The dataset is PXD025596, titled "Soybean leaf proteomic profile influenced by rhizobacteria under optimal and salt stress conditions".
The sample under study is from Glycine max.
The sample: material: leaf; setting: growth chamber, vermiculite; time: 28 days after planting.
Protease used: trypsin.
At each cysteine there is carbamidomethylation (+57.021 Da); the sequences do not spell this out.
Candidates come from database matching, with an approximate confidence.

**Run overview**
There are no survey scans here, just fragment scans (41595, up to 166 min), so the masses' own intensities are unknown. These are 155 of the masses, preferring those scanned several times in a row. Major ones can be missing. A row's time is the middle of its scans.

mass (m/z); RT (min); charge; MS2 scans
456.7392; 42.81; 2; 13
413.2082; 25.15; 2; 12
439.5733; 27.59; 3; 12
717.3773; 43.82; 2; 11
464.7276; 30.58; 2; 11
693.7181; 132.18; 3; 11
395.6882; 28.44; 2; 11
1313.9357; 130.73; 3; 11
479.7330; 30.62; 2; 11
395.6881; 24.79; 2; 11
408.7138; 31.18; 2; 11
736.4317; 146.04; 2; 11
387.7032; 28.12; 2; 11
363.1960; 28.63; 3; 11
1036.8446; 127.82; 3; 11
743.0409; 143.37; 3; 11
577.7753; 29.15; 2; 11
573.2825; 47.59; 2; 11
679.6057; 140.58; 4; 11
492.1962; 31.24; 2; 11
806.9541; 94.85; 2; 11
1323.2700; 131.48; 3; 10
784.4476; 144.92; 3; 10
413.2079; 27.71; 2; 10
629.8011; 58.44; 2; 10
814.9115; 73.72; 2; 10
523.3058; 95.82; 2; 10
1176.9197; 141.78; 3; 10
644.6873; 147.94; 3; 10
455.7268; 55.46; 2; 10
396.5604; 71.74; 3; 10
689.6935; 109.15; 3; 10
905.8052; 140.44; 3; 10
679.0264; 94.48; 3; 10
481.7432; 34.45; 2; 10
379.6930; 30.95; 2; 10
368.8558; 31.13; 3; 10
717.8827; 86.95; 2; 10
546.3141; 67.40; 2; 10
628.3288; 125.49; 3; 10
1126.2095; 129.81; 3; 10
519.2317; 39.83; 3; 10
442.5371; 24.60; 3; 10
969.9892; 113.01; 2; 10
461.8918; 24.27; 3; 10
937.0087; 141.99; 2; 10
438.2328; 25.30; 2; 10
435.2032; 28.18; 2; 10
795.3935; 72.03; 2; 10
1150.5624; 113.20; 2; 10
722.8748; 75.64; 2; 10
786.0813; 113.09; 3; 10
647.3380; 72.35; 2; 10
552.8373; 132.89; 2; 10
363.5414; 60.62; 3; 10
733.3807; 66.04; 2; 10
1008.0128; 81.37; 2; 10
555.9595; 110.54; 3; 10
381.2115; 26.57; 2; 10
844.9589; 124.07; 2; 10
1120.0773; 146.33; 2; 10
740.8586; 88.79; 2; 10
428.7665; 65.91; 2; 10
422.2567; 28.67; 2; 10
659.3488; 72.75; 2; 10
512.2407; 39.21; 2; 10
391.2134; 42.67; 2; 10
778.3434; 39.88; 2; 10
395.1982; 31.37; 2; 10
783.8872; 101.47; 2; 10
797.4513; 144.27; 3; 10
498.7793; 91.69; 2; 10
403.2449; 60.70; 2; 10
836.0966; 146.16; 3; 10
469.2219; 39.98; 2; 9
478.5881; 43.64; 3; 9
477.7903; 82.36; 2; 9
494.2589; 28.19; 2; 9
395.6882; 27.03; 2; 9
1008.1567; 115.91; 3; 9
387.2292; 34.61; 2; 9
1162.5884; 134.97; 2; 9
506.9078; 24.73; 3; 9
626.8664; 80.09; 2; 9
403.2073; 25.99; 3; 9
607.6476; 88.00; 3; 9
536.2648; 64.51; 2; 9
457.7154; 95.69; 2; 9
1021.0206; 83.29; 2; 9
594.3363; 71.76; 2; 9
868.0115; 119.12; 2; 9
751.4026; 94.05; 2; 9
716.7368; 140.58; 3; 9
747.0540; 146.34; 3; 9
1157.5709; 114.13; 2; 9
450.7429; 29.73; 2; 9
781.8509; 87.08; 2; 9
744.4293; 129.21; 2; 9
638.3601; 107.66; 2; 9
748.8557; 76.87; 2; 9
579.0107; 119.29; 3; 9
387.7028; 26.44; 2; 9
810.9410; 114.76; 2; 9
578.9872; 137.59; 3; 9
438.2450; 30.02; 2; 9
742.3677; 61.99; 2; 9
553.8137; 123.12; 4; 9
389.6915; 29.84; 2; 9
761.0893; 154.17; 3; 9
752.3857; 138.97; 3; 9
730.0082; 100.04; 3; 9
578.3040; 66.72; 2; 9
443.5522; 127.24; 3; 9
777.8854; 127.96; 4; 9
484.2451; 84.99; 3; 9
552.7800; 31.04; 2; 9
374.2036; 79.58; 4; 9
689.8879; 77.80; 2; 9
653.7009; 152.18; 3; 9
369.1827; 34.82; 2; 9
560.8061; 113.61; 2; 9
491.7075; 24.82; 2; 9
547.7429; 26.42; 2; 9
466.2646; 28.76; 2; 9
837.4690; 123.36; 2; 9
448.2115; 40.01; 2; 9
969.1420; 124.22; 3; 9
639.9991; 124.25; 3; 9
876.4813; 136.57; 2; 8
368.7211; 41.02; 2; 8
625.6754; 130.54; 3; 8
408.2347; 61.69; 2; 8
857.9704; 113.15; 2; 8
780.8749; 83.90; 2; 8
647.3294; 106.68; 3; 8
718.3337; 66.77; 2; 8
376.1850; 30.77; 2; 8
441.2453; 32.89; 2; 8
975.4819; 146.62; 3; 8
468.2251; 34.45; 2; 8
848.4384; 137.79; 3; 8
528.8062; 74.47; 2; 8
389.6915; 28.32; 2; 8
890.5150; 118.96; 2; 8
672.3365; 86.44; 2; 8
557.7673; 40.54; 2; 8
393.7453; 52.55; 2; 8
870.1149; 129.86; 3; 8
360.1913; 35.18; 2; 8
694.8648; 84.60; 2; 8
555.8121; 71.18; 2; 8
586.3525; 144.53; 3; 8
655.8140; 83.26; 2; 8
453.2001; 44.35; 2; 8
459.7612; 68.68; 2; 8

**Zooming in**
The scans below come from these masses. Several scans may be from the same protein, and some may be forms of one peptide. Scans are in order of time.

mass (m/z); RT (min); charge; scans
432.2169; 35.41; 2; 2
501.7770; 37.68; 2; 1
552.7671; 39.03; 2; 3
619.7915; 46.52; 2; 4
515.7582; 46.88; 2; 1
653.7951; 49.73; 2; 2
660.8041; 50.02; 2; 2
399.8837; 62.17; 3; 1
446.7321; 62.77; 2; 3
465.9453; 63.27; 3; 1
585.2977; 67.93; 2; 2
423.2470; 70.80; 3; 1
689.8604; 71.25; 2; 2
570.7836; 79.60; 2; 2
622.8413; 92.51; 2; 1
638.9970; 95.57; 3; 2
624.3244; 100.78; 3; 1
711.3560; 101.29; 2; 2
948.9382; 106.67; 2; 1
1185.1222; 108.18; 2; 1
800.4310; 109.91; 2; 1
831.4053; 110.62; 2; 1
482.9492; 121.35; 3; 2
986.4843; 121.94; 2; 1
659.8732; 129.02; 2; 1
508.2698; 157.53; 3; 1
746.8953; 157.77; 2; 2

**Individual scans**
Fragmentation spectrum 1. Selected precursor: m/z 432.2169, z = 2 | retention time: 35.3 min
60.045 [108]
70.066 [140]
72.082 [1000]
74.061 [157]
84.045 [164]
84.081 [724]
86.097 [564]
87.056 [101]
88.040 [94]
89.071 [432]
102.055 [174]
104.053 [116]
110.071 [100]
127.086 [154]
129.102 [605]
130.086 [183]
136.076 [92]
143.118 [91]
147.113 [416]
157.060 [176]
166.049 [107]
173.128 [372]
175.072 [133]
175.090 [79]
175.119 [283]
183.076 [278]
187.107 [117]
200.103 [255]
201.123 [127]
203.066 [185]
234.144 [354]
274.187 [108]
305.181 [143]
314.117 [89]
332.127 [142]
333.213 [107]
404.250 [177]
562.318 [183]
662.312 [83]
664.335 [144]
Peptide candidates: {"AQEMAVSK": 0.99}
Protein: Beta-hexosaminidase (LOC100776871, A0A368UGN5)
Fragment annotation:
ion	m/z
Imm-S	60.045
Imm-V	72.082
Imm-E-H2O	84.045
Imm-K-NH3	84.081
Imm-E	102.055
Imm-M	104.053
y1-H2O	129.102
y1-NH3	130.086
y1	147.113
b2-NH3	183.076
b2	200.103
y2	234.144
int EMA-H2O	314.117
int EMA	332.127
y3	333.213
y4	404.250
y6	664.335

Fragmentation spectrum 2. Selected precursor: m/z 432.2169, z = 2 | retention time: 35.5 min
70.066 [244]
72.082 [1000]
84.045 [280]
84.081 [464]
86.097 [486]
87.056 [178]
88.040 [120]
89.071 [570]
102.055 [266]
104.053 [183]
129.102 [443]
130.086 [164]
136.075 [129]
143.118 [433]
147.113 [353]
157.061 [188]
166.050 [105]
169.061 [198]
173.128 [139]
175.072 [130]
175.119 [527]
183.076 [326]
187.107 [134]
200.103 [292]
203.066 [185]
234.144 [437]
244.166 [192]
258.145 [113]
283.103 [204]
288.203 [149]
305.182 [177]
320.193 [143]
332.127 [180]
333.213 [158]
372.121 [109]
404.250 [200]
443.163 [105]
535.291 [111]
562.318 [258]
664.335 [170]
Same precursor as scan 1 and at about the same time. Recurring here: scan 1's b2, y1, y2, y3, y4 and y6.
Peptide candidates: {"AQEMAVSK": 0.99}
Protein: Beta-hexosaminidase (LOC100776871, A0A368UGN5)
Fragment annotation:
ion	m/z
Imm-V	72.082
Imm-E-H2O	84.045
Imm-K-NH3	84.081
Imm-E	102.055
Imm-M	104.053
y1-H2O	129.102
y1-NH3	130.086
y1	147.113
b2-NH3	183.076
b2	200.103
y2	234.144
int AVS	258.145
int EMA	332.127
y3	333.213
y4	404.250
b4-NH3	443.163
y5	535.291
y6	664.335

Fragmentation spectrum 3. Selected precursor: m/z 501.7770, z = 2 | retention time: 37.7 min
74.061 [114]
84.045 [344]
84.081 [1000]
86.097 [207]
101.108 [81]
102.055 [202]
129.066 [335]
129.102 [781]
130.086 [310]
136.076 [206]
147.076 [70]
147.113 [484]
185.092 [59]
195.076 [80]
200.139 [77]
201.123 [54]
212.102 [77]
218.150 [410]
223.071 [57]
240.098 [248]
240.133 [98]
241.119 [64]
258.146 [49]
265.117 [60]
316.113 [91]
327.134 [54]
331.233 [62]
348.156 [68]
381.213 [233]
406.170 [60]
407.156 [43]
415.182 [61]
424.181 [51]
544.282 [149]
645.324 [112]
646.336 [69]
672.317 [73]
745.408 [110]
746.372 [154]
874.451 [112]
Peptide candidates: {"KEVDEAIAK": 0.99}
Protein: Pyruvate dehydrogenase E1 component subunit alpha (LOC100781250, I1KXM1)
Fragment annotation:
ion	m/z
Imm-E-H2O	84.045
Imm-K-NH3	84.081
Imm-L/I	86.097
a1	101.108
Imm-E	102.055
y1-H2O	129.102
y1-NH3	130.086
y1	147.113
y2-H2O	200.139
y2-NH3	201.123
y2	218.150
b2-H2O	240.133
b2-NH3	241.119
b2	258.146
int DEA	316.113
y3	331.233
int VDEA	415.182
y6	646.336
b6	672.317
y7	745.408
y8	874.451

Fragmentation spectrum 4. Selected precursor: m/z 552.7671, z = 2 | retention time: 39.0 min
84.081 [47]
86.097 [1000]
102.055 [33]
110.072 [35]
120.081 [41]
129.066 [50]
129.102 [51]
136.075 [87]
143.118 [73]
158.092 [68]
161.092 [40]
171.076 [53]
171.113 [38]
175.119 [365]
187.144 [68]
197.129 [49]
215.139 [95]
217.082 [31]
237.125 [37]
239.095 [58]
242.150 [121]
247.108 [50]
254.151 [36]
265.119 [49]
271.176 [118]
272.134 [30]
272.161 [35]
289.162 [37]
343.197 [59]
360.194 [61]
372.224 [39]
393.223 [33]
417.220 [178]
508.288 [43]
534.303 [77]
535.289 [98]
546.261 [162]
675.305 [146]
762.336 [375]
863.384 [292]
Peptide candidates: {"AGLTSEEGANR": 0.99}
Protein: Plasma membrane ATPase (LOC100791692, I1M9S1)
Fragment annotation:
ion	m/z
Imm-L/I	86.097
Imm-E	102.055
b2	129.066
int GL-CO	143.118
y1-NH3	158.092
int GL	171.113
y1	175.119
int LT-CO	187.144
int LT-H2O	197.129
int LT	215.139
int SE	217.082
b3	242.150
int GLT-H2O	254.151
y5-NH3++	265.119
y2-NH3	272.134
int GLT	272.161
y2	289.162
b4	343.197
y3	360.194
y4	417.220
y5	546.261
y6	675.305
y7	762.336
y8	863.384

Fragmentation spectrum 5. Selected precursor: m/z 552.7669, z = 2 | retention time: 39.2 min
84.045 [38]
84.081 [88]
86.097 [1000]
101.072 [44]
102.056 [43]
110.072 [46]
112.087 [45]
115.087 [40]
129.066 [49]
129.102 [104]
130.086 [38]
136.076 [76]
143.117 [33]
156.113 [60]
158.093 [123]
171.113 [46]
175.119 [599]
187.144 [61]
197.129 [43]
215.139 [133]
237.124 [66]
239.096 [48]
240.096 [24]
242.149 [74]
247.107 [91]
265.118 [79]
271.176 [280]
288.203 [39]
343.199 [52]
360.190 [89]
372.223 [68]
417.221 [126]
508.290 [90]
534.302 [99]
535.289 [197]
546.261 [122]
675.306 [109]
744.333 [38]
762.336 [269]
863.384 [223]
The same precursor as scan 4 and at about the same time. The peaks in common include scan 4's b3, b4, y1, y4, y5, y6, y7 and y8.
Peptide candidates: {"AGLTSEEGANR": 0.99}
Protein: Plasma membrane ATPase (LOC100791692, I1M9S1)
Fragment annotation:
ion	m/z
Imm-E-H2O	84.045
Imm-L/I	86.097
a2	101.072
Imm-E	102.056
Imm-R-NH3	112.087
b2	129.066
int GL-CO	143.117
y1-NH3	158.093
int GL	171.113
y1	175.119
int LT-CO	187.144
int LT-H2O	197.129
int LT	215.139
b3	242.149
y5-NH3++	265.118
b4	343.199
y4	417.221
y5	546.261
y6	675.306
y7-H2O	744.333
y7	762.336
y8	863.384

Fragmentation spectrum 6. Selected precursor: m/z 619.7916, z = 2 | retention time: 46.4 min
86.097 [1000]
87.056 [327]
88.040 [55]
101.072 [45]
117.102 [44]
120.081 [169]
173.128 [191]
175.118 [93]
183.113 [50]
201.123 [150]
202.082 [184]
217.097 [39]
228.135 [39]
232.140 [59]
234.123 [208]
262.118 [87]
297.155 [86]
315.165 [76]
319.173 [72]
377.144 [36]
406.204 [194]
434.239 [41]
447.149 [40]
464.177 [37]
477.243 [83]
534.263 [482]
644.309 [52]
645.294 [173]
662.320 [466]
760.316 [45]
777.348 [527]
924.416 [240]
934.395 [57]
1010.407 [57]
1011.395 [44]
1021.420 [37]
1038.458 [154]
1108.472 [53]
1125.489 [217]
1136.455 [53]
Peptide candidates: {"ISNGISNDM[Oxidation]GSK": 0.30}
Protein: Zinc finger CCCH domain-containing protein 44 (LOC100801151, K7LNI3), if the peptide is right
Fragment annotation:
ion	m/z
Imm-L/I	86.097
Imm-N	87.056
Imm-D	88.040
a2	173.128
b2-H2O	183.113
b2	201.123
b3-H2O	297.155
b3	315.165
y9	924.416
y10-NH3	1021.420
y10	1038.458
y11-NH3	1108.472
y11	1125.489

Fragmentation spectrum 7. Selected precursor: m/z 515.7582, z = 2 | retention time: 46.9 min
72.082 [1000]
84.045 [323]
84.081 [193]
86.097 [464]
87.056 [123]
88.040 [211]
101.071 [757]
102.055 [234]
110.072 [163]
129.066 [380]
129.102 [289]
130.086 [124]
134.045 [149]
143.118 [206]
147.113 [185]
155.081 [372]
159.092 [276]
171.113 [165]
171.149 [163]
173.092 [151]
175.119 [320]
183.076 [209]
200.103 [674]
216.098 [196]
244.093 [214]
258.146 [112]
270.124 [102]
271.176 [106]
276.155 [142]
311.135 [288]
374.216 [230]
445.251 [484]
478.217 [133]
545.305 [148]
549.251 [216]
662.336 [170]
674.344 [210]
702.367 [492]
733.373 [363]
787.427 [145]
Peptide candidates: {"EAQWAAAQR": 0.99}
Protein: Plasma membrane ATPase (LOC100791692, I1M9S1)
Fragment annotation:
ion	m/z
Imm-E-H2O	84.045
Imm-Q	101.071
a1	102.055
Imm-W	159.092
a2	173.092
y1	175.119
b2-H2O	183.076
b3-H2O	311.135
y3	374.216
y4	445.251
y6	702.367

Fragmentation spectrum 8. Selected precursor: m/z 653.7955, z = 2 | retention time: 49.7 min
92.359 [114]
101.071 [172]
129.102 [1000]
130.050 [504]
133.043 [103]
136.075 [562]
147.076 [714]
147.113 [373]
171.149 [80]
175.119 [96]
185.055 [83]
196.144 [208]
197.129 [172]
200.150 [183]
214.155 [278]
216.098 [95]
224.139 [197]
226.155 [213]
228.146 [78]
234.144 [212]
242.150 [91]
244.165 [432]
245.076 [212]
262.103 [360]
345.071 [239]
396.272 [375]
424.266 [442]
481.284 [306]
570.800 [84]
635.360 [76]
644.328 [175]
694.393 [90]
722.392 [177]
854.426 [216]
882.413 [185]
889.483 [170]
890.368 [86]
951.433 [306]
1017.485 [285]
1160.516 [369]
Peptide candidates: {"RAPVGPGSCYDQ": 0.99}
Protein: a variant or close relative of Beta-hexosaminidase (LOC100776871, A0A368UGN5)
Fragment annotation:
ion	m/z
Imm-Q	101.071
y1-NH3	130.050
Imm-C(cam)	133.043
Imm-Y	136.075
y1	147.076
int PV	197.129
a2	200.150
b2	228.146
y2-NH3	245.076
y2	262.103
a4	396.272
b4	424.266
b5	481.284
b7	635.360
a8	694.393
b8	722.392
b11	1160.516

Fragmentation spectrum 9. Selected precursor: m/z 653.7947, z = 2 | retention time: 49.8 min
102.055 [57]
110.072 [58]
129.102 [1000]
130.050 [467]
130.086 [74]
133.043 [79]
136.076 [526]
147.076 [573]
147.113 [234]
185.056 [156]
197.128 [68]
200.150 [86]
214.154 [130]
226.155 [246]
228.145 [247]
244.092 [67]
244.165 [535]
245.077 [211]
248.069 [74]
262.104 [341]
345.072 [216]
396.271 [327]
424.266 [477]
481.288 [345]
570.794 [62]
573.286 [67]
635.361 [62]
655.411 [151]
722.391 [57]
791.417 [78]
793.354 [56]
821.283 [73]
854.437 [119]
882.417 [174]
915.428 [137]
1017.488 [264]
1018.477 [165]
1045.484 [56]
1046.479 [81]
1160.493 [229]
The same precursor as scan 8 and at about the same time. The peaks in common include scan 8's b2, b4, b5, b7, b8, y1 and y2.
Peptide candidates: {"RAPVGPGSCYDQ": 0.99}
Protein: a variant or close relative of Beta-hexosaminidase (LOC100776871, A0A368UGN5)
Fragment annotation:
ion	m/z
y1-NH3	130.050
Imm-C(cam)	133.043
Imm-Y	136.076
y1	147.076
int PV	197.128
a2	200.150
b2	228.145
y2-H2O	244.092
y2-NH3	245.077
int SC	248.069
y2	262.104
a4	396.271
b4	424.266
b5	481.288
b7	635.361
b8	722.391
b9	882.417
a10	1017.488
b10	1045.484

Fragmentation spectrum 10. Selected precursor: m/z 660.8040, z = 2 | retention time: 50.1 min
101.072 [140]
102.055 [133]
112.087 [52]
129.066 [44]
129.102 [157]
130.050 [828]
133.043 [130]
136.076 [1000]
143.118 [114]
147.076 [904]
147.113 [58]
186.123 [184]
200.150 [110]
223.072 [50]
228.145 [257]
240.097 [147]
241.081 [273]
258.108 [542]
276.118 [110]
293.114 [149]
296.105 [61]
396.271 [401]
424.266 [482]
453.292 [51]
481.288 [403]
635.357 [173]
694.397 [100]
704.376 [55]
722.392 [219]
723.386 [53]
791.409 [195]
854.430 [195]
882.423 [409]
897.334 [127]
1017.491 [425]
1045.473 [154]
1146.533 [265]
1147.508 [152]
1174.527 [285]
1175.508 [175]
Peptide candidates: {"RAPVGPGSCYEQ": 0.99}
Protein: Beta-hexosaminidase (LOC100776871, A0A368UGN5)
Fragment annotation:
ion	m/z
Imm-Q	101.072
Imm-E	102.055
Imm-R-NH3	112.087
y1-H2O	129.066
y1-NH3	130.050
Imm-C(cam)	133.043
Imm-Y	136.076
y1	147.076
a2	200.150
b2	228.145
y2-H2O	258.108
y2	276.118
int YE	293.114
a4	396.271
b4	424.266
a5	453.292
b5	481.288
b7	635.357
a8	694.397
b8-H2O	704.376
b8	722.392
a9	854.430
b9	882.423
y8	897.334
a10	1017.491
b10	1045.473
a11	1146.533
b11	1174.527

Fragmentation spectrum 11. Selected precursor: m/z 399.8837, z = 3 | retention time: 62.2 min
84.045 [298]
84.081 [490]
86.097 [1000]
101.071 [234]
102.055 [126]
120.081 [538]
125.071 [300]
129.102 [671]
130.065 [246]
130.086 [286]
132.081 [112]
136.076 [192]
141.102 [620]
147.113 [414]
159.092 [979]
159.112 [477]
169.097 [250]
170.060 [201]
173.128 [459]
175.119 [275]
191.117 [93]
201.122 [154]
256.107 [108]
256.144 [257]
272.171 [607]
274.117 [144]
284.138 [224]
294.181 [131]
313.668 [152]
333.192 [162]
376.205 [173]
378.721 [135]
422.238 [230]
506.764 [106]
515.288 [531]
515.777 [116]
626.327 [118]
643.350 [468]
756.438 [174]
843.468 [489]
Peptide candidates: {"APWSIQDKPR": 0.99}
Protein: Beta-hexosaminidase (LOC100776871, A0A368UGN5)
Fragment annotation:
ion	m/z
Imm-Q-NH3	84.045
Imm-K-NH3	84.081
Imm-L/I	86.097
Imm-Q	101.071
a2	141.102
Imm-W	159.092
b2	169.097
int SI-CO	173.128
y1	175.119
int SI	201.122
int WS-H2O	256.107
int PW-CO	256.144
y2	272.171
int WS	274.117
int PW	284.138
y5-NH3++	313.668
y9+++	376.205
y6++	378.721
y7++	422.238
y8-NH3++	506.764
y4	515.288
y5-NH3	626.327
y5	643.350
y6	756.438
y7	843.468

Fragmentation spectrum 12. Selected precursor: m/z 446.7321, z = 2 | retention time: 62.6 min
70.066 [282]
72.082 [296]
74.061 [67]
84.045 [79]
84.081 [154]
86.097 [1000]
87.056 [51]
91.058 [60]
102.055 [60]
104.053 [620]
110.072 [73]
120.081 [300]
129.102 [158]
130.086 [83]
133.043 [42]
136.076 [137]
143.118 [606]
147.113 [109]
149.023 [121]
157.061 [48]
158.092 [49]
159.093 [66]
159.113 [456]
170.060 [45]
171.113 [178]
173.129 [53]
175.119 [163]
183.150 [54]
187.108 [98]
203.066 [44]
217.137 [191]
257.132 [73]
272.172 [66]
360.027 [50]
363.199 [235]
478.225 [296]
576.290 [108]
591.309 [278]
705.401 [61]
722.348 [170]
Peptide candidates: {"GLMLDTSR": 0.98}
Protein: Beta-hexosaminidase (LOC100776871, A0A368UGN5)
Fragment annotation:
ion	m/z
Imm-T	74.061
Imm-L/I	86.097
Imm-M	104.053
a2	143.118
y1-NH3	158.092
b2	171.113
y1	175.119
y3	363.199
y4	478.225
y5	591.309
y6	722.348

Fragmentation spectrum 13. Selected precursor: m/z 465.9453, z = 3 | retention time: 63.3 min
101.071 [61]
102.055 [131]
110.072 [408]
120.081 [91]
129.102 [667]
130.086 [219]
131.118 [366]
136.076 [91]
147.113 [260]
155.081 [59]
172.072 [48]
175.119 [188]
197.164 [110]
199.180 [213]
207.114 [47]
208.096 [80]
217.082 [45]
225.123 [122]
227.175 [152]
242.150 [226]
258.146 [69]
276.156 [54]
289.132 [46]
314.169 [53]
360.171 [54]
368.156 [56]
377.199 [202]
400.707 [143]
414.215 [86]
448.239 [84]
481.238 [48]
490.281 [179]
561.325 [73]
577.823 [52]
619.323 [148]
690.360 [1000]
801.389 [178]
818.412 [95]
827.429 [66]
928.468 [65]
Peptide candidates: {"KLLLTHEIATEK": 0.99}
Protein: Pyruvate dehydrogenase E1 component subunit alpha (LOC100781250, I1KXM1)
Fragment annotation:
ion	m/z
Imm-E	102.055
Imm-H	110.072
y1-H2O	129.102
y1-NH3	130.086
y1	147.113
int LL-CO	199.180
int LL	227.175
y2-H2O	258.146
y2	276.156
int EIA	314.169
y3-NH3	360.171
int THE	368.156
y3	377.199
y7++	414.215
y4	448.239
int LTHE	481.238
y5	561.325
y10++	577.823
y6	690.360
y7	827.429
y8	928.468

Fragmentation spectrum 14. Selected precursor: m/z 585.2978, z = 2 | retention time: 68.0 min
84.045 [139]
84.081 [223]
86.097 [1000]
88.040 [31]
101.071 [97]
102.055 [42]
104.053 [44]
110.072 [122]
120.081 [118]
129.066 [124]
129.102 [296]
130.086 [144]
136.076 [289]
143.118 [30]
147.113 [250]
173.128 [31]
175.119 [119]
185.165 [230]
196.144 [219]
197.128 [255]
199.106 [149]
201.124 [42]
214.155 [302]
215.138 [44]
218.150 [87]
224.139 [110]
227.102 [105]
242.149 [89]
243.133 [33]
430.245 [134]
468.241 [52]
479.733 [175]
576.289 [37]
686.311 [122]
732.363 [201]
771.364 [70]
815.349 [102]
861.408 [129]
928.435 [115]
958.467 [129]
Peptide candidates: {"QIIESMSYAK": 0.99}
Protein: Beta-hexosaminidase (LOC100776871, A0A368UGN5)
Fragment annotation:
ion	m/z
Imm-E-H2O	84.045
Imm-K-NH3	84.081
Imm-L/I	86.097
a1	101.071
Imm-E	102.055
Imm-M	104.053
y1-H2O	129.102
y1-NH3	130.086
Imm-Y	136.076
y1	147.113
y2-NH3	201.124
a2	214.155
int IE-CO	215.138
y2	218.150
b2-H2O	224.139
b2	242.149
int IE	243.133
y4	468.241
p-H2O++	576.289
y6	686.311
b7-H2O	771.364
y7	815.349
y8	928.435

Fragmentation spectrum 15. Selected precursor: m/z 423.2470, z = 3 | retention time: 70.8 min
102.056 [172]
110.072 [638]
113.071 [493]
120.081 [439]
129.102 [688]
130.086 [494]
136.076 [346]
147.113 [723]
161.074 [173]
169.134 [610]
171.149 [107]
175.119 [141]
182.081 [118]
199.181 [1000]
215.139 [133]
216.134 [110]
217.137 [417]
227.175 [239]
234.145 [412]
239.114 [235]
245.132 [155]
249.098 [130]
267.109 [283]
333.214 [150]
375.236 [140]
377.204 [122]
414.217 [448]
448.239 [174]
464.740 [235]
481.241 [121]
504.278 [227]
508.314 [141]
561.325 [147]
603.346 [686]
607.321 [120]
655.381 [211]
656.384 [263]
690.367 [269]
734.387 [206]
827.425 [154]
Compared with scan 13, this peptide measures about 128.09 Da lighter. The peaks in common include that scan's y1, y3, y4, y5, y6, y7 and y7++.
Peptide candidates: {"LLLTHEIATEK": 0.99}
Protein: Pyruvate dehydrogenase E1 component subunit alpha (LOC100781250, I1KXM1)
Fragment annotation:
ion	m/z
Imm-E	102.056
Imm-H	110.072
y1-H2O	129.102
y1-NH3	130.086
y1	147.113
a2	199.181
b2	227.175
y3	377.204
y7++	414.217
y4	448.239
y8++	464.740
int LTHE	481.241
y5	561.325
y6	690.367
y7	827.425
Likely also present: LMVELSR [z=2] - y1 175.119, b2 245.132, y3 375.236, y4 504.278, y5 603.346, y6 734.387

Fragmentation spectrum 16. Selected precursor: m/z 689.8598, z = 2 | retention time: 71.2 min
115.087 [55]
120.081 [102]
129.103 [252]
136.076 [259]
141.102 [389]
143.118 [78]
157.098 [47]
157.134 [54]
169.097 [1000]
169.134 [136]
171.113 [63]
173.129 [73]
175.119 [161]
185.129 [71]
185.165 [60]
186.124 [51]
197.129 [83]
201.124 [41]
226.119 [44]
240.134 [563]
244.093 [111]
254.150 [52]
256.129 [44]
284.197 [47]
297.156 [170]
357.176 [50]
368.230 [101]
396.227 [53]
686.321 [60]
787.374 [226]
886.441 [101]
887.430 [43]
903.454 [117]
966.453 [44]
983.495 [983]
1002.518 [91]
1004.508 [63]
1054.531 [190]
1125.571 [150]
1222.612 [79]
Peptide candidates: {"GVPAAPVTNYYAR": 0.99}
Protein: Beta-hexosaminidase (LOC100776871, A0A368UGN5)
Fragment annotation:
ion	m/z
a2	129.103
Imm-Y	136.076
int PA-CO	141.102
b2	157.098
int PA	169.097
int VP-CO	169.134
int VT-CO	173.129
y1	175.119
int VP	197.129
int VT	201.124
int PAA	240.134
b3	254.150
a5	368.230
b5	396.227
y5	686.321
y6	787.374
y7	886.441
y8	983.495
y9	1054.531
y10	1125.571
y11	1222.612

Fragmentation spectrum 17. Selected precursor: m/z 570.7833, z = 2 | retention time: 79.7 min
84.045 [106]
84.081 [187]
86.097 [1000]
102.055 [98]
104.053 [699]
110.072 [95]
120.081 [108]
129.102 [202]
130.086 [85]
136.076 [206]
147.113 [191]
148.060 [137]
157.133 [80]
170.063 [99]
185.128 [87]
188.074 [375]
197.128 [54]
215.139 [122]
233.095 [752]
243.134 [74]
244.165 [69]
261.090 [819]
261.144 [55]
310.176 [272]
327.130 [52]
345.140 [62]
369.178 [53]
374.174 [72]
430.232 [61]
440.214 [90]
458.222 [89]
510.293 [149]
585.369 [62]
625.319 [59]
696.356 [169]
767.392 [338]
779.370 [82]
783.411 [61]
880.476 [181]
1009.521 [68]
Peptide candidates: {"MEIAADSLYK": 0.99}
Protein: Pyruvate dehydrogenase E1 component subunit alpha (LOC100781250, I1KXM1)
Fragment annotation:
ion	m/z
Imm-E-H2O	84.045
Imm-K-NH3	84.081
Imm-L/I	86.097
Imm-E	102.055
Imm-M	104.053
y1-H2O	129.102
y1-NH3	130.086
Imm-Y	136.076
y1	147.113
int IA-CO	157.133
int IA	185.128
int EI-CO	215.139
a2	233.095
int EI	243.134
b2	261.090
y2	310.176
int AADS	345.140
b3	374.174
y4	510.293
y5	625.319
y6	696.356
y7	767.392
y8	880.476
y9	1009.521

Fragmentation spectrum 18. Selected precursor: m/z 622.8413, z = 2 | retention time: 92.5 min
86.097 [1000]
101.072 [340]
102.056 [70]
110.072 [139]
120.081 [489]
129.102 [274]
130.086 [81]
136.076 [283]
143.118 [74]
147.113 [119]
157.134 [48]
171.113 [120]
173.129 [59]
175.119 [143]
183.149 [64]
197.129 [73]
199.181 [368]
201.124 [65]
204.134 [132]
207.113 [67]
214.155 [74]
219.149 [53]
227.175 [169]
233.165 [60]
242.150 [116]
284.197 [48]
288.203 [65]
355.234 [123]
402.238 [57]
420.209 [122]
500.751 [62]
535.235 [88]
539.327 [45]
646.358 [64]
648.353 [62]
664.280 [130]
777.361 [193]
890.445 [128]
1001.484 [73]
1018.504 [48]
Peptide candidates: {"LLQILEDSEGK": 0.99}
Protein: Strictosidine synthase conserved region domain-containing protein (LOC100803331, I1KFH2)
Fragment annotation:
ion	m/z
Imm-L/I	86.097
Imm-Q	101.072
Imm-E	102.056
y1-H2O	129.102
y1-NH3	130.086
y1	147.113
a2	199.181
y2	204.134
int LQ-CO	214.155
b2	227.175
int LQ	242.150
b3	355.234
y4	420.209
y9-H2O++	500.751
y5	535.235
y6	664.280
y7	777.361
y8	890.445
y9-NH3	1001.484
y9	1018.504

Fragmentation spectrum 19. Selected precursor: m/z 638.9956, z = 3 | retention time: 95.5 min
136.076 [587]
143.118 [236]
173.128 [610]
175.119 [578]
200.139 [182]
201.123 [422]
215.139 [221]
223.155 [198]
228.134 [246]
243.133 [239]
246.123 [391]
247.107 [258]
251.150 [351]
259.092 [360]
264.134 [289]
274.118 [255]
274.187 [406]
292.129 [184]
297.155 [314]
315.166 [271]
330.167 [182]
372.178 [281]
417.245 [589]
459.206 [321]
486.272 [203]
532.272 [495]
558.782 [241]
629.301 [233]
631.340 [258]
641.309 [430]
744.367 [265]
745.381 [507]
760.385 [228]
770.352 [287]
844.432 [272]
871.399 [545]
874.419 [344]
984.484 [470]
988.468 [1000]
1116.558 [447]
Peptide candidates: {"GGISLEEIKNENVDLER": 0.99}
Protein: Plasma membrane ATPase (LOC100791692, I1M9S1)
Fragment annotation:
ion	m/z
int IS-CO	173.128
y1	175.119
a3	200.139
int IS	201.123
int LE-CO	215.139
b3	228.134
int LE	243.133
int EE	259.092
b4-H2O	297.155
b4	315.166
int SLE	330.167
int LEE	372.178
y3	417.245
int SLEE	459.206
y4	532.272
y9++	558.782
y5	631.340
y12++	744.367
y6	745.381
y14++	844.432
y7	874.419
y8	988.468
y9	1116.558
Likely also present: QYLTEFMSTR [z=2] - b2 292.129, y5 641.309, y6 770.352, y7 871.399, y8 984.484

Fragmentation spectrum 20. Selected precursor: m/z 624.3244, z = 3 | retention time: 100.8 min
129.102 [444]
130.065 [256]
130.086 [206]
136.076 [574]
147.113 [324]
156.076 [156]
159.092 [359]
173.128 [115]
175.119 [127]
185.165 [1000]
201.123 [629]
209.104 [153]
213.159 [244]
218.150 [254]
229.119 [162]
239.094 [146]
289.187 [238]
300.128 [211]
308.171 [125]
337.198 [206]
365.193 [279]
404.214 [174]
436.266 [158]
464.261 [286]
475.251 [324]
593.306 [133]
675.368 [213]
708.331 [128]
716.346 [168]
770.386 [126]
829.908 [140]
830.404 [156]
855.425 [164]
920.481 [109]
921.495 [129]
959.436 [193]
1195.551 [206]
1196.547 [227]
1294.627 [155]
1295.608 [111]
Peptide candidates: {"IVGVAHVEDFESIADAAK": 0.99}
Protein: S-methyl-5-thioribose kinase (LOC100807564, I1NFY2)
Fragment annotation:
ion	m/z
y1-H2O	129.102
y1-NH3	130.086
y1	147.113
a2	185.165
y2-NH3	201.123
int AH	209.104
b2	213.159
y2	218.150
int VE	229.119
y3	289.187
int VAH	308.171
int GVAH	365.193
y4	404.214
y5	475.251
y7	675.368
y13++	716.346
y16++	829.908
y16++ 13C	830.404
b9	920.481
y11	1195.551
y11 13C	1196.547
y12	1294.627

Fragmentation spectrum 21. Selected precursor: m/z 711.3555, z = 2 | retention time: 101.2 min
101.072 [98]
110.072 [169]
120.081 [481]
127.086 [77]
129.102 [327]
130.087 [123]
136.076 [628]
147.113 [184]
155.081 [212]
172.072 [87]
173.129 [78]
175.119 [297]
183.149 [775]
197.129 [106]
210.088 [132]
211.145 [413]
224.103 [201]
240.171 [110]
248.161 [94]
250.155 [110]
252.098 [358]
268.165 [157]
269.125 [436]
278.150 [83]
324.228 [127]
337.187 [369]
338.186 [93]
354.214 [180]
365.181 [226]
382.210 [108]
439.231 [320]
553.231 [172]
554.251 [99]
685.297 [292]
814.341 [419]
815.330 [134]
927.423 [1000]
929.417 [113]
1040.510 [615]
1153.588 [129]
Peptide candidates: {"NGPLILEMDTYR": 0.50, "NGPIILEMDTYR": 0.50}
Protein: Pyruvate dehydrogenase E1 component subunit alpha (LOC100781250, I1KXM1)
Fragment annotation (top candidate):
ion	m/z
int GP-CO	127.086
Imm-Y	136.076
int GP	155.081
b2	172.072
y1	175.119
int PL-CO	183.149
int PL	211.145
b3-NH3	252.098
int GPL	268.165
b3	269.125
int PLI	324.228
y2	338.186
a4	354.214
b4-NH3	365.181
b4	382.210
y3	439.231
y4	554.251
y5	685.297
y6	814.341
y7	927.423
y8	1040.510
y9	1153.588

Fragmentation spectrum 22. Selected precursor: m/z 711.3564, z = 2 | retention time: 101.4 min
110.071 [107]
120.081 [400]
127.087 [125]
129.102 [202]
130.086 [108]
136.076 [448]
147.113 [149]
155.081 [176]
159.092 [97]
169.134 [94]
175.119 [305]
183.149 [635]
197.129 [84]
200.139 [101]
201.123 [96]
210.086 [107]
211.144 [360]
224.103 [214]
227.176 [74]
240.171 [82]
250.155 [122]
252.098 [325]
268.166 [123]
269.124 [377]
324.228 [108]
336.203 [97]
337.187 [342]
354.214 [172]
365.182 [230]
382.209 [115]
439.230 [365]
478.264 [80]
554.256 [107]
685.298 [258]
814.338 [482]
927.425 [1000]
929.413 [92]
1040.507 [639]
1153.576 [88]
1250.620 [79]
Peptide candidates: {"NGPLILEMDTYR": 0.50, "NGPIILEMDTYR": 0.50}
Protein: Pyruvate dehydrogenase E1 component subunit alpha (LOC100781250, I1KXM1)
Fragment annotation (top candidate):
ion	m/z
int GP-CO	127.087
Imm-Y	136.076
int GP	155.081
y1	175.119
int PL-CO	183.149
int PL	211.144
int LI	227.176
b3-NH3	252.098
int GPL	268.166
b3	269.124
int PLI	324.228
a4	354.214
b4-NH3	365.182
b4	382.209
y3	439.230
b5-NH3	478.264
y4	554.256
y5	685.298
y6	814.338
y7	927.425
y8	1040.507

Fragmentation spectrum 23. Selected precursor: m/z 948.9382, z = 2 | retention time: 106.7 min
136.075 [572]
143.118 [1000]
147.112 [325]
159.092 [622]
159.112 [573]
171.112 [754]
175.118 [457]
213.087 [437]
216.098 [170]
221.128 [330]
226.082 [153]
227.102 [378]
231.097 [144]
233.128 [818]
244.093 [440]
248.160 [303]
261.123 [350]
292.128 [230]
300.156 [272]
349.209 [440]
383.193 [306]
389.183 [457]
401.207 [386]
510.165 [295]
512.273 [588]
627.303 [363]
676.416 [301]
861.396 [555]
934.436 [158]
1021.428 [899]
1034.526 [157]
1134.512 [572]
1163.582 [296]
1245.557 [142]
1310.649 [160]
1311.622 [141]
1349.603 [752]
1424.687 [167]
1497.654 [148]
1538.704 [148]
Peptide candidates: {"GLETFSQLCSFDYTTK": 0.99}
Protein: Beta-hexosaminidase (LOC100776871, A0A368UGN5)
Fragment annotation:
ion	m/z
Imm-Y	136.075
a2	143.118
y1	147.112
b2	171.112
int ET-H2O	213.087
int SQ	216.098
int ET	231.097
y2	248.160
b3	300.156
y3	349.209
b4-H2O	383.193
b4	401.207
int CSFD	510.165
y4	512.273
y5	627.303
y7	861.396
y8	1021.428
y9	1134.512
y10-NH3	1245.557
y11	1349.603

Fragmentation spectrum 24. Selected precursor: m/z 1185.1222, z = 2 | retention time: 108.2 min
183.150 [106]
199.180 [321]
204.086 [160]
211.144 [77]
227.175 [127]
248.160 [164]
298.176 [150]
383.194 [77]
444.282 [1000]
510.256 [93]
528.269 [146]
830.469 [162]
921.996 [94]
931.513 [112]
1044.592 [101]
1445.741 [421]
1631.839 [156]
Peptide candidates: {"LLEGDPLSVDQSALTGESLPVTK": 0.90}
Protein: Plasma membrane ATPase (LOC100791692, I1M9S1)
Fragment annotation:
ion	m/z
int PL-CO	183.150
a2	199.180
int PL	211.144
b2	227.175
y2	248.160
int PLS	298.176
int GDPL	383.194
y4	444.282
b5-H2O	510.256
b5	528.269
y8	830.469
y9	931.513
y10	1044.592
y14	1445.741
y16	1631.839

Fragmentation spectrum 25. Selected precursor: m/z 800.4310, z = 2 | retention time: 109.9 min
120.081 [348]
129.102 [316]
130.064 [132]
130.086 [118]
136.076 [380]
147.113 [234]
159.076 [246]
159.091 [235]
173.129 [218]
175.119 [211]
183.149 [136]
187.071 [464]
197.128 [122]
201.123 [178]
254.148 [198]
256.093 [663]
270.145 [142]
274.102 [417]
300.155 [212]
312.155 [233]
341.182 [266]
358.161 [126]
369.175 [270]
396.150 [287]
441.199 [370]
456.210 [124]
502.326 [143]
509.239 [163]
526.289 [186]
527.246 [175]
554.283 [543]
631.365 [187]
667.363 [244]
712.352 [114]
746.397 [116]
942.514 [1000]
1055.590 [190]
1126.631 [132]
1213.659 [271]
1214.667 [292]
Peptide candidates: {"DASISALPVDELIEK": 0.99}
Protein: Plasma membrane ATPase (LOC100791692, I1M9S1)
Fragment annotation:
ion	m/z
y1-H2O	129.102
y1-NH3	130.086
y1	147.113
a2	159.076
int SI-CO	173.129
b2	187.071
int PV	197.128
int SI	201.123
b3-H2O	256.093
b3	274.102
int PVD	312.155
int DEL	358.161
b4-H2O	369.175
int PVDE	441.199
b5-H2O	456.210
y4	502.326
b6-H2O	527.246
int PVDEL	554.283
y5	631.365
int PVDELI	667.363
y6	746.397
y8	942.514
y9	1055.590
y10	1126.631
y11	1213.659
y11 13C	1214.667

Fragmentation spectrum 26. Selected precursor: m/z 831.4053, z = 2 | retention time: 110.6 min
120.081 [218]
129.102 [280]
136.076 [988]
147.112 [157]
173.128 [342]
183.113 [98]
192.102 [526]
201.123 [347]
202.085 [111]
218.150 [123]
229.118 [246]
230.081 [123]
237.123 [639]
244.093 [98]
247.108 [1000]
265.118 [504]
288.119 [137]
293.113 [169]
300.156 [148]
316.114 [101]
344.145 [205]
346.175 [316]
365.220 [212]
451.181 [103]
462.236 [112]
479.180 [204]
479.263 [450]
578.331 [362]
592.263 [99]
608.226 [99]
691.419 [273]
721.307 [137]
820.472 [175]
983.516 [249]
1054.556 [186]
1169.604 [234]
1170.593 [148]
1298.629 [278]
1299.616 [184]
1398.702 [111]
Peptide candidates: {"YTVEDAYEIVNFAK": 0.99}
Protein: Beta-hexosaminidase (LOC100776871, A0A368UGN5)
Fragment annotation:
ion	m/z
Imm-F	120.081
y1-H2O	129.102
Imm-Y	136.076
y1	147.112
y2-NH3	201.123
y2	218.150
int VE	229.118
a2	237.123
b2-H2O	247.108
b2	265.118
int YE	293.113
int EDA	316.114
int VED	344.145
b3-H2O	346.175
y3	365.220
y4-NH3	462.236
int EDAY	479.180
y4	479.263
y5	578.331
y6	691.419
y7	820.472
y8	983.516
y9	1054.556
y10	1169.604
y11	1298.629

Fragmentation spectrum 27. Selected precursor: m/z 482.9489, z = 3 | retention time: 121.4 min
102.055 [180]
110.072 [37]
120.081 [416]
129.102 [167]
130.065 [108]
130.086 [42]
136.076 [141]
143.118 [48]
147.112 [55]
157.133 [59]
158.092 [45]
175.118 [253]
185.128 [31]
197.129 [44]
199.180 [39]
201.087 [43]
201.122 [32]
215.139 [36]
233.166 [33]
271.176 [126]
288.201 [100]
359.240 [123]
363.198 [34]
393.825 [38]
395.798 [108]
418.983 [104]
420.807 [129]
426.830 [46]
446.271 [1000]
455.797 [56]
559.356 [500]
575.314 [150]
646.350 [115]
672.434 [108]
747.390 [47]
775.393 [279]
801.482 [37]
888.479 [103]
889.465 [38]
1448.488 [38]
Peptide candidates: {"KFEGIAEIISAIR": 0.99}
Protein: S-methyl-5-thioribose kinase (LOC100807564, I1NFY2)
Fragment annotation:
ion	m/z
Imm-E	102.055
Imm-F	120.081
int IA-CO	157.133
y1-NH3	158.092
y1	175.118
int IA	185.128
int AE	201.087
int IS	201.122
y2-NH3	271.176
y2	288.201
y3	359.240
y4	446.271
y5	559.356
b5	575.314
b6	646.350
y6	672.434
b7	775.393
y7	801.482
b8	888.479

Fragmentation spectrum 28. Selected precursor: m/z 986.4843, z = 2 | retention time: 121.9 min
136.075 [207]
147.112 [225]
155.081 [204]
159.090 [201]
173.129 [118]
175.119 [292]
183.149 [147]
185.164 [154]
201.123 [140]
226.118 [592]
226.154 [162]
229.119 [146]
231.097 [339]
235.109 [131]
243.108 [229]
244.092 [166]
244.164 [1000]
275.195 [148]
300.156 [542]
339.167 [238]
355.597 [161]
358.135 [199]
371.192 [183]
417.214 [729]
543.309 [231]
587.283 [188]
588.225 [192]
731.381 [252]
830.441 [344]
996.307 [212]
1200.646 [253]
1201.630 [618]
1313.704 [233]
Peptide candidates: {"TENQDAIDAAIVGMLADPK": 0.99}
Protein: Plasma membrane ATPase (LOC100791692, I1M9S1)
Fragment annotation:
ion	m/z
y1	147.112
y2-H2O	226.154
b2	231.097
y2	244.164
int DAI	300.156
int NQD	358.135
int AIDA	371.192
y5	543.309
b5	588.225
y7	731.381
y8	830.441
y13	1313.704

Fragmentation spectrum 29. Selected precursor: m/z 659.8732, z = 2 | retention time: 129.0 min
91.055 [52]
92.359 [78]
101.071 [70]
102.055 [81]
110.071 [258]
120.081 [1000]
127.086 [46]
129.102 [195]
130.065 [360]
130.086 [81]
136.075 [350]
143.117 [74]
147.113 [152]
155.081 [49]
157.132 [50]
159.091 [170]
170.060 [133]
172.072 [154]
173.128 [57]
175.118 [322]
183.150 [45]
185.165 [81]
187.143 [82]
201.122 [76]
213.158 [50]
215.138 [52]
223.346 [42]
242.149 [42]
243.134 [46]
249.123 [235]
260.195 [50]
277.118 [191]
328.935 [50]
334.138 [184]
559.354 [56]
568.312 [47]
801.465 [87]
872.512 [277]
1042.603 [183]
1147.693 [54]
Peptide candidates: {"FEGIAEIISAIR": 0.90}
Protein: S-methyl-5-thioribose kinase (LOC100807564, I1NFY2)
Fragment annotation:
ion	m/z
Imm-E	102.055
Imm-F	120.081
int IS-CO	173.128
y1	175.118
int IS	201.122
int EI-CO	215.138
int GIA	242.149
int EI	243.134
a2	249.123
b2	277.118
b3	334.138
y5	559.354
y8	872.512

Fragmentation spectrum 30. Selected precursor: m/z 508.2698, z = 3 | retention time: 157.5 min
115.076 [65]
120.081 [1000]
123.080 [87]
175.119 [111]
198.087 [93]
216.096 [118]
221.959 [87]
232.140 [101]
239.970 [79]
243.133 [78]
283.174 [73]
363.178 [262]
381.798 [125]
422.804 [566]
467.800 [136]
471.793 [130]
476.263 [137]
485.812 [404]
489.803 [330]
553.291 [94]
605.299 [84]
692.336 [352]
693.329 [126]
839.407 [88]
Peptide candidates: {"GGTLIEIFSELMGR": 0.99}
Protein: Pyruvate dehydrogenase E1 component subunit alpha (LOC100781250, I1KXM1)
Fragment annotation:
ion	m/z
Imm-F	120.081
y1	175.119
b3-H2O	198.087
b3	216.096
y2	232.140
int IE	243.133
y3	363.178
y4	476.263
b6-H2O	553.291
y5	605.299
y6	692.336
y7	839.407

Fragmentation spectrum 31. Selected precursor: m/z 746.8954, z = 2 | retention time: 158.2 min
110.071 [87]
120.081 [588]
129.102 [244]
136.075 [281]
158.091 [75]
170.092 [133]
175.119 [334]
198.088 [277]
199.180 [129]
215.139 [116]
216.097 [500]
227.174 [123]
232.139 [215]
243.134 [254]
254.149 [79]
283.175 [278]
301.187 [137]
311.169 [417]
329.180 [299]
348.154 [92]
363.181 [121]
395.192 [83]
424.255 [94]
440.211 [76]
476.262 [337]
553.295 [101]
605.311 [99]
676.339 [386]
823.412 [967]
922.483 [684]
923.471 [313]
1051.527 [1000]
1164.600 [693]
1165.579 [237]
Peptide candidates: {"GGTLLEVFAELMGR": 0.50, "GGTLIEVFAELMGR": 0.50}
Protein: a variant or close relative of Pyruvate dehydrogenase E1 component subunit alpha (LOC100781250, I1KXM1)
Fragment annotation (top candidate):
ion	m/z
Imm-F	120.081
y1-NH3	158.091
y1	175.119
b3-H2O	198.088
int LL-CO	199.180
int TL	215.139
b3	216.097
int LL	227.174
y2	232.139
int LE	243.134
a4	301.187
b4-H2O	311.169
b4	329.180
int FAE	348.154
y3	363.181
b5-H2O	424.255
y4	476.262
b6-H2O	553.295
y5	605.311
y6	676.339
y7	823.412
y8	922.483
y9	1051.527
y10	1164.600

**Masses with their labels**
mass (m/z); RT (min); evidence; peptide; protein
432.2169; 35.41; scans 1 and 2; AQEMAVSK; Beta-hexosaminidase (A0A368UGN5)
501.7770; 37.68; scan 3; KEVDEAIAK; Pyruvate dehydrogenase E1 component subunit alpha (I1KXM1)
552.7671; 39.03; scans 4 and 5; AGLTSEEGANR; Plasma membrane ATPase (I1M9S1)
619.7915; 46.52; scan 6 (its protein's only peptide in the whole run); ISNGISNDM[Oxidation]GSK (only a guess); Zinc finger CCCH domain-containing protein 44 (K7LNI3), if the peptide is right (rests on one peptide)
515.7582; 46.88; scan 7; EAQWAAAQR; Plasma membrane ATPase (I1M9S1)
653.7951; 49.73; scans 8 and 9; RAPVGPGSCYDQ; a variant or close relative of Beta-hexosaminidase (A0A368UGN5)
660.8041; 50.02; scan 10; RAPVGPGSCYEQ; Beta-hexosaminidase (A0A368UGN5)
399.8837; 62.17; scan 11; APWSIQDKPR; Beta-hexosaminidase (A0A368UGN5)
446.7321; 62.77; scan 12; GLMLDTSR; Beta-hexosaminidase (A0A368UGN5)
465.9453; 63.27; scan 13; KLLLTHEIATEK; Pyruvate dehydrogenase E1 component subunit alpha (I1KXM1)
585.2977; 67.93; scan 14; QIIESMSYAK; Beta-hexosaminidase (A0A368UGN5)
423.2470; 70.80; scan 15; LLLTHEIATEK; Pyruvate dehydrogenase E1 component subunit alpha (I1KXM1)
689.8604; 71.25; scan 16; GVPAAPVTNYYAR; Beta-hexosaminidase (A0A368UGN5)
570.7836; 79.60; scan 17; MEIAADSLYK; Pyruvate dehydrogenase E1 component subunit alpha (I1KXM1)
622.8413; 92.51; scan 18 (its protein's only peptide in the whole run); LLQILEDSEGK; Strictosidine synthase conserved region domain-containing protein (I1KFH2) (rests on one peptide)
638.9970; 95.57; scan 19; GGISLEEIKNENVDLER; Plasma membrane ATPase (I1M9S1)
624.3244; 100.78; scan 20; IVGVAHVEDFESIADAAK; S-methyl-5-thioribose kinase (I1NFY2)
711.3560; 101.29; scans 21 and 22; NGPLILEMDTYR (I or L uncertain); Pyruvate dehydrogenase E1 component subunit alpha (I1KXM1)
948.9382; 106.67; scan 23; GLETFSQLCSFDYTTK; Beta-hexosaminidase (A0A368UGN5)
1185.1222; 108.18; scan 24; LLEGDPLSVDQSALTGESLPVTK; Plasma membrane ATPase (I1M9S1)
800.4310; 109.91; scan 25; DASISALPVDELIEK; Plasma membrane ATPase (I1M9S1)
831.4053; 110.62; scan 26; YTVEDAYEIVNFAK; Beta-hexosaminidase (A0A368UGN5)
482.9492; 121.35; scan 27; KFEGIAEIISAIR; S-methyl-5-thioribose kinase (I1NFY2)
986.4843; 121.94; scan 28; TENQDAIDAAIVGMLADPK; Plasma membrane ATPase (I1M9S1)
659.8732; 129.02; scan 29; FEGIAEIISAIR; S-methyl-5-thioribose kinase (I1NFY2)
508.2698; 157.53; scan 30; GGTLIEIFSELMGR; Pyruvate dehydrogenase E1 component subunit alpha (I1KXM1)
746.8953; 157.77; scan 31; GGTLLEVFAELMGR (I or L uncertain); a variant or close relative of Pyruvate dehydrogenase E1 component subunit alpha (I1KXM1)

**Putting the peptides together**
- Scans 1, 2, 8, 9, 10, 11, 12, 14, 16, 23 and 26: 9 peptides of Beta-hexosaminidase (LOC100776871, A0A368UGN5) or of its close relatives.
- Scans 3, 13, 15, 17, 21, 22, 30 and 31: 7 peptides of Pyruvate dehydrogenase E1 component subunit alpha (LOC100781250, I1KXM1) or of its close relatives.
- Scans 4, 5, 7, 19, 24, 25 and 28: 6 peptides of Plasma membrane ATPase (LOC100791692, I1M9S1). These scans cover residues 2-18, 33-43, 170-192, 370-388, 545-559 and 874-882 of its 951 residues.
- Scans 20, 27 and 29: 3 peptides of S-methyl-5-thioribose kinase (LOC100807564, I1NFY2). These scans cover residues 365-382 and 403-415 of its 417 residues.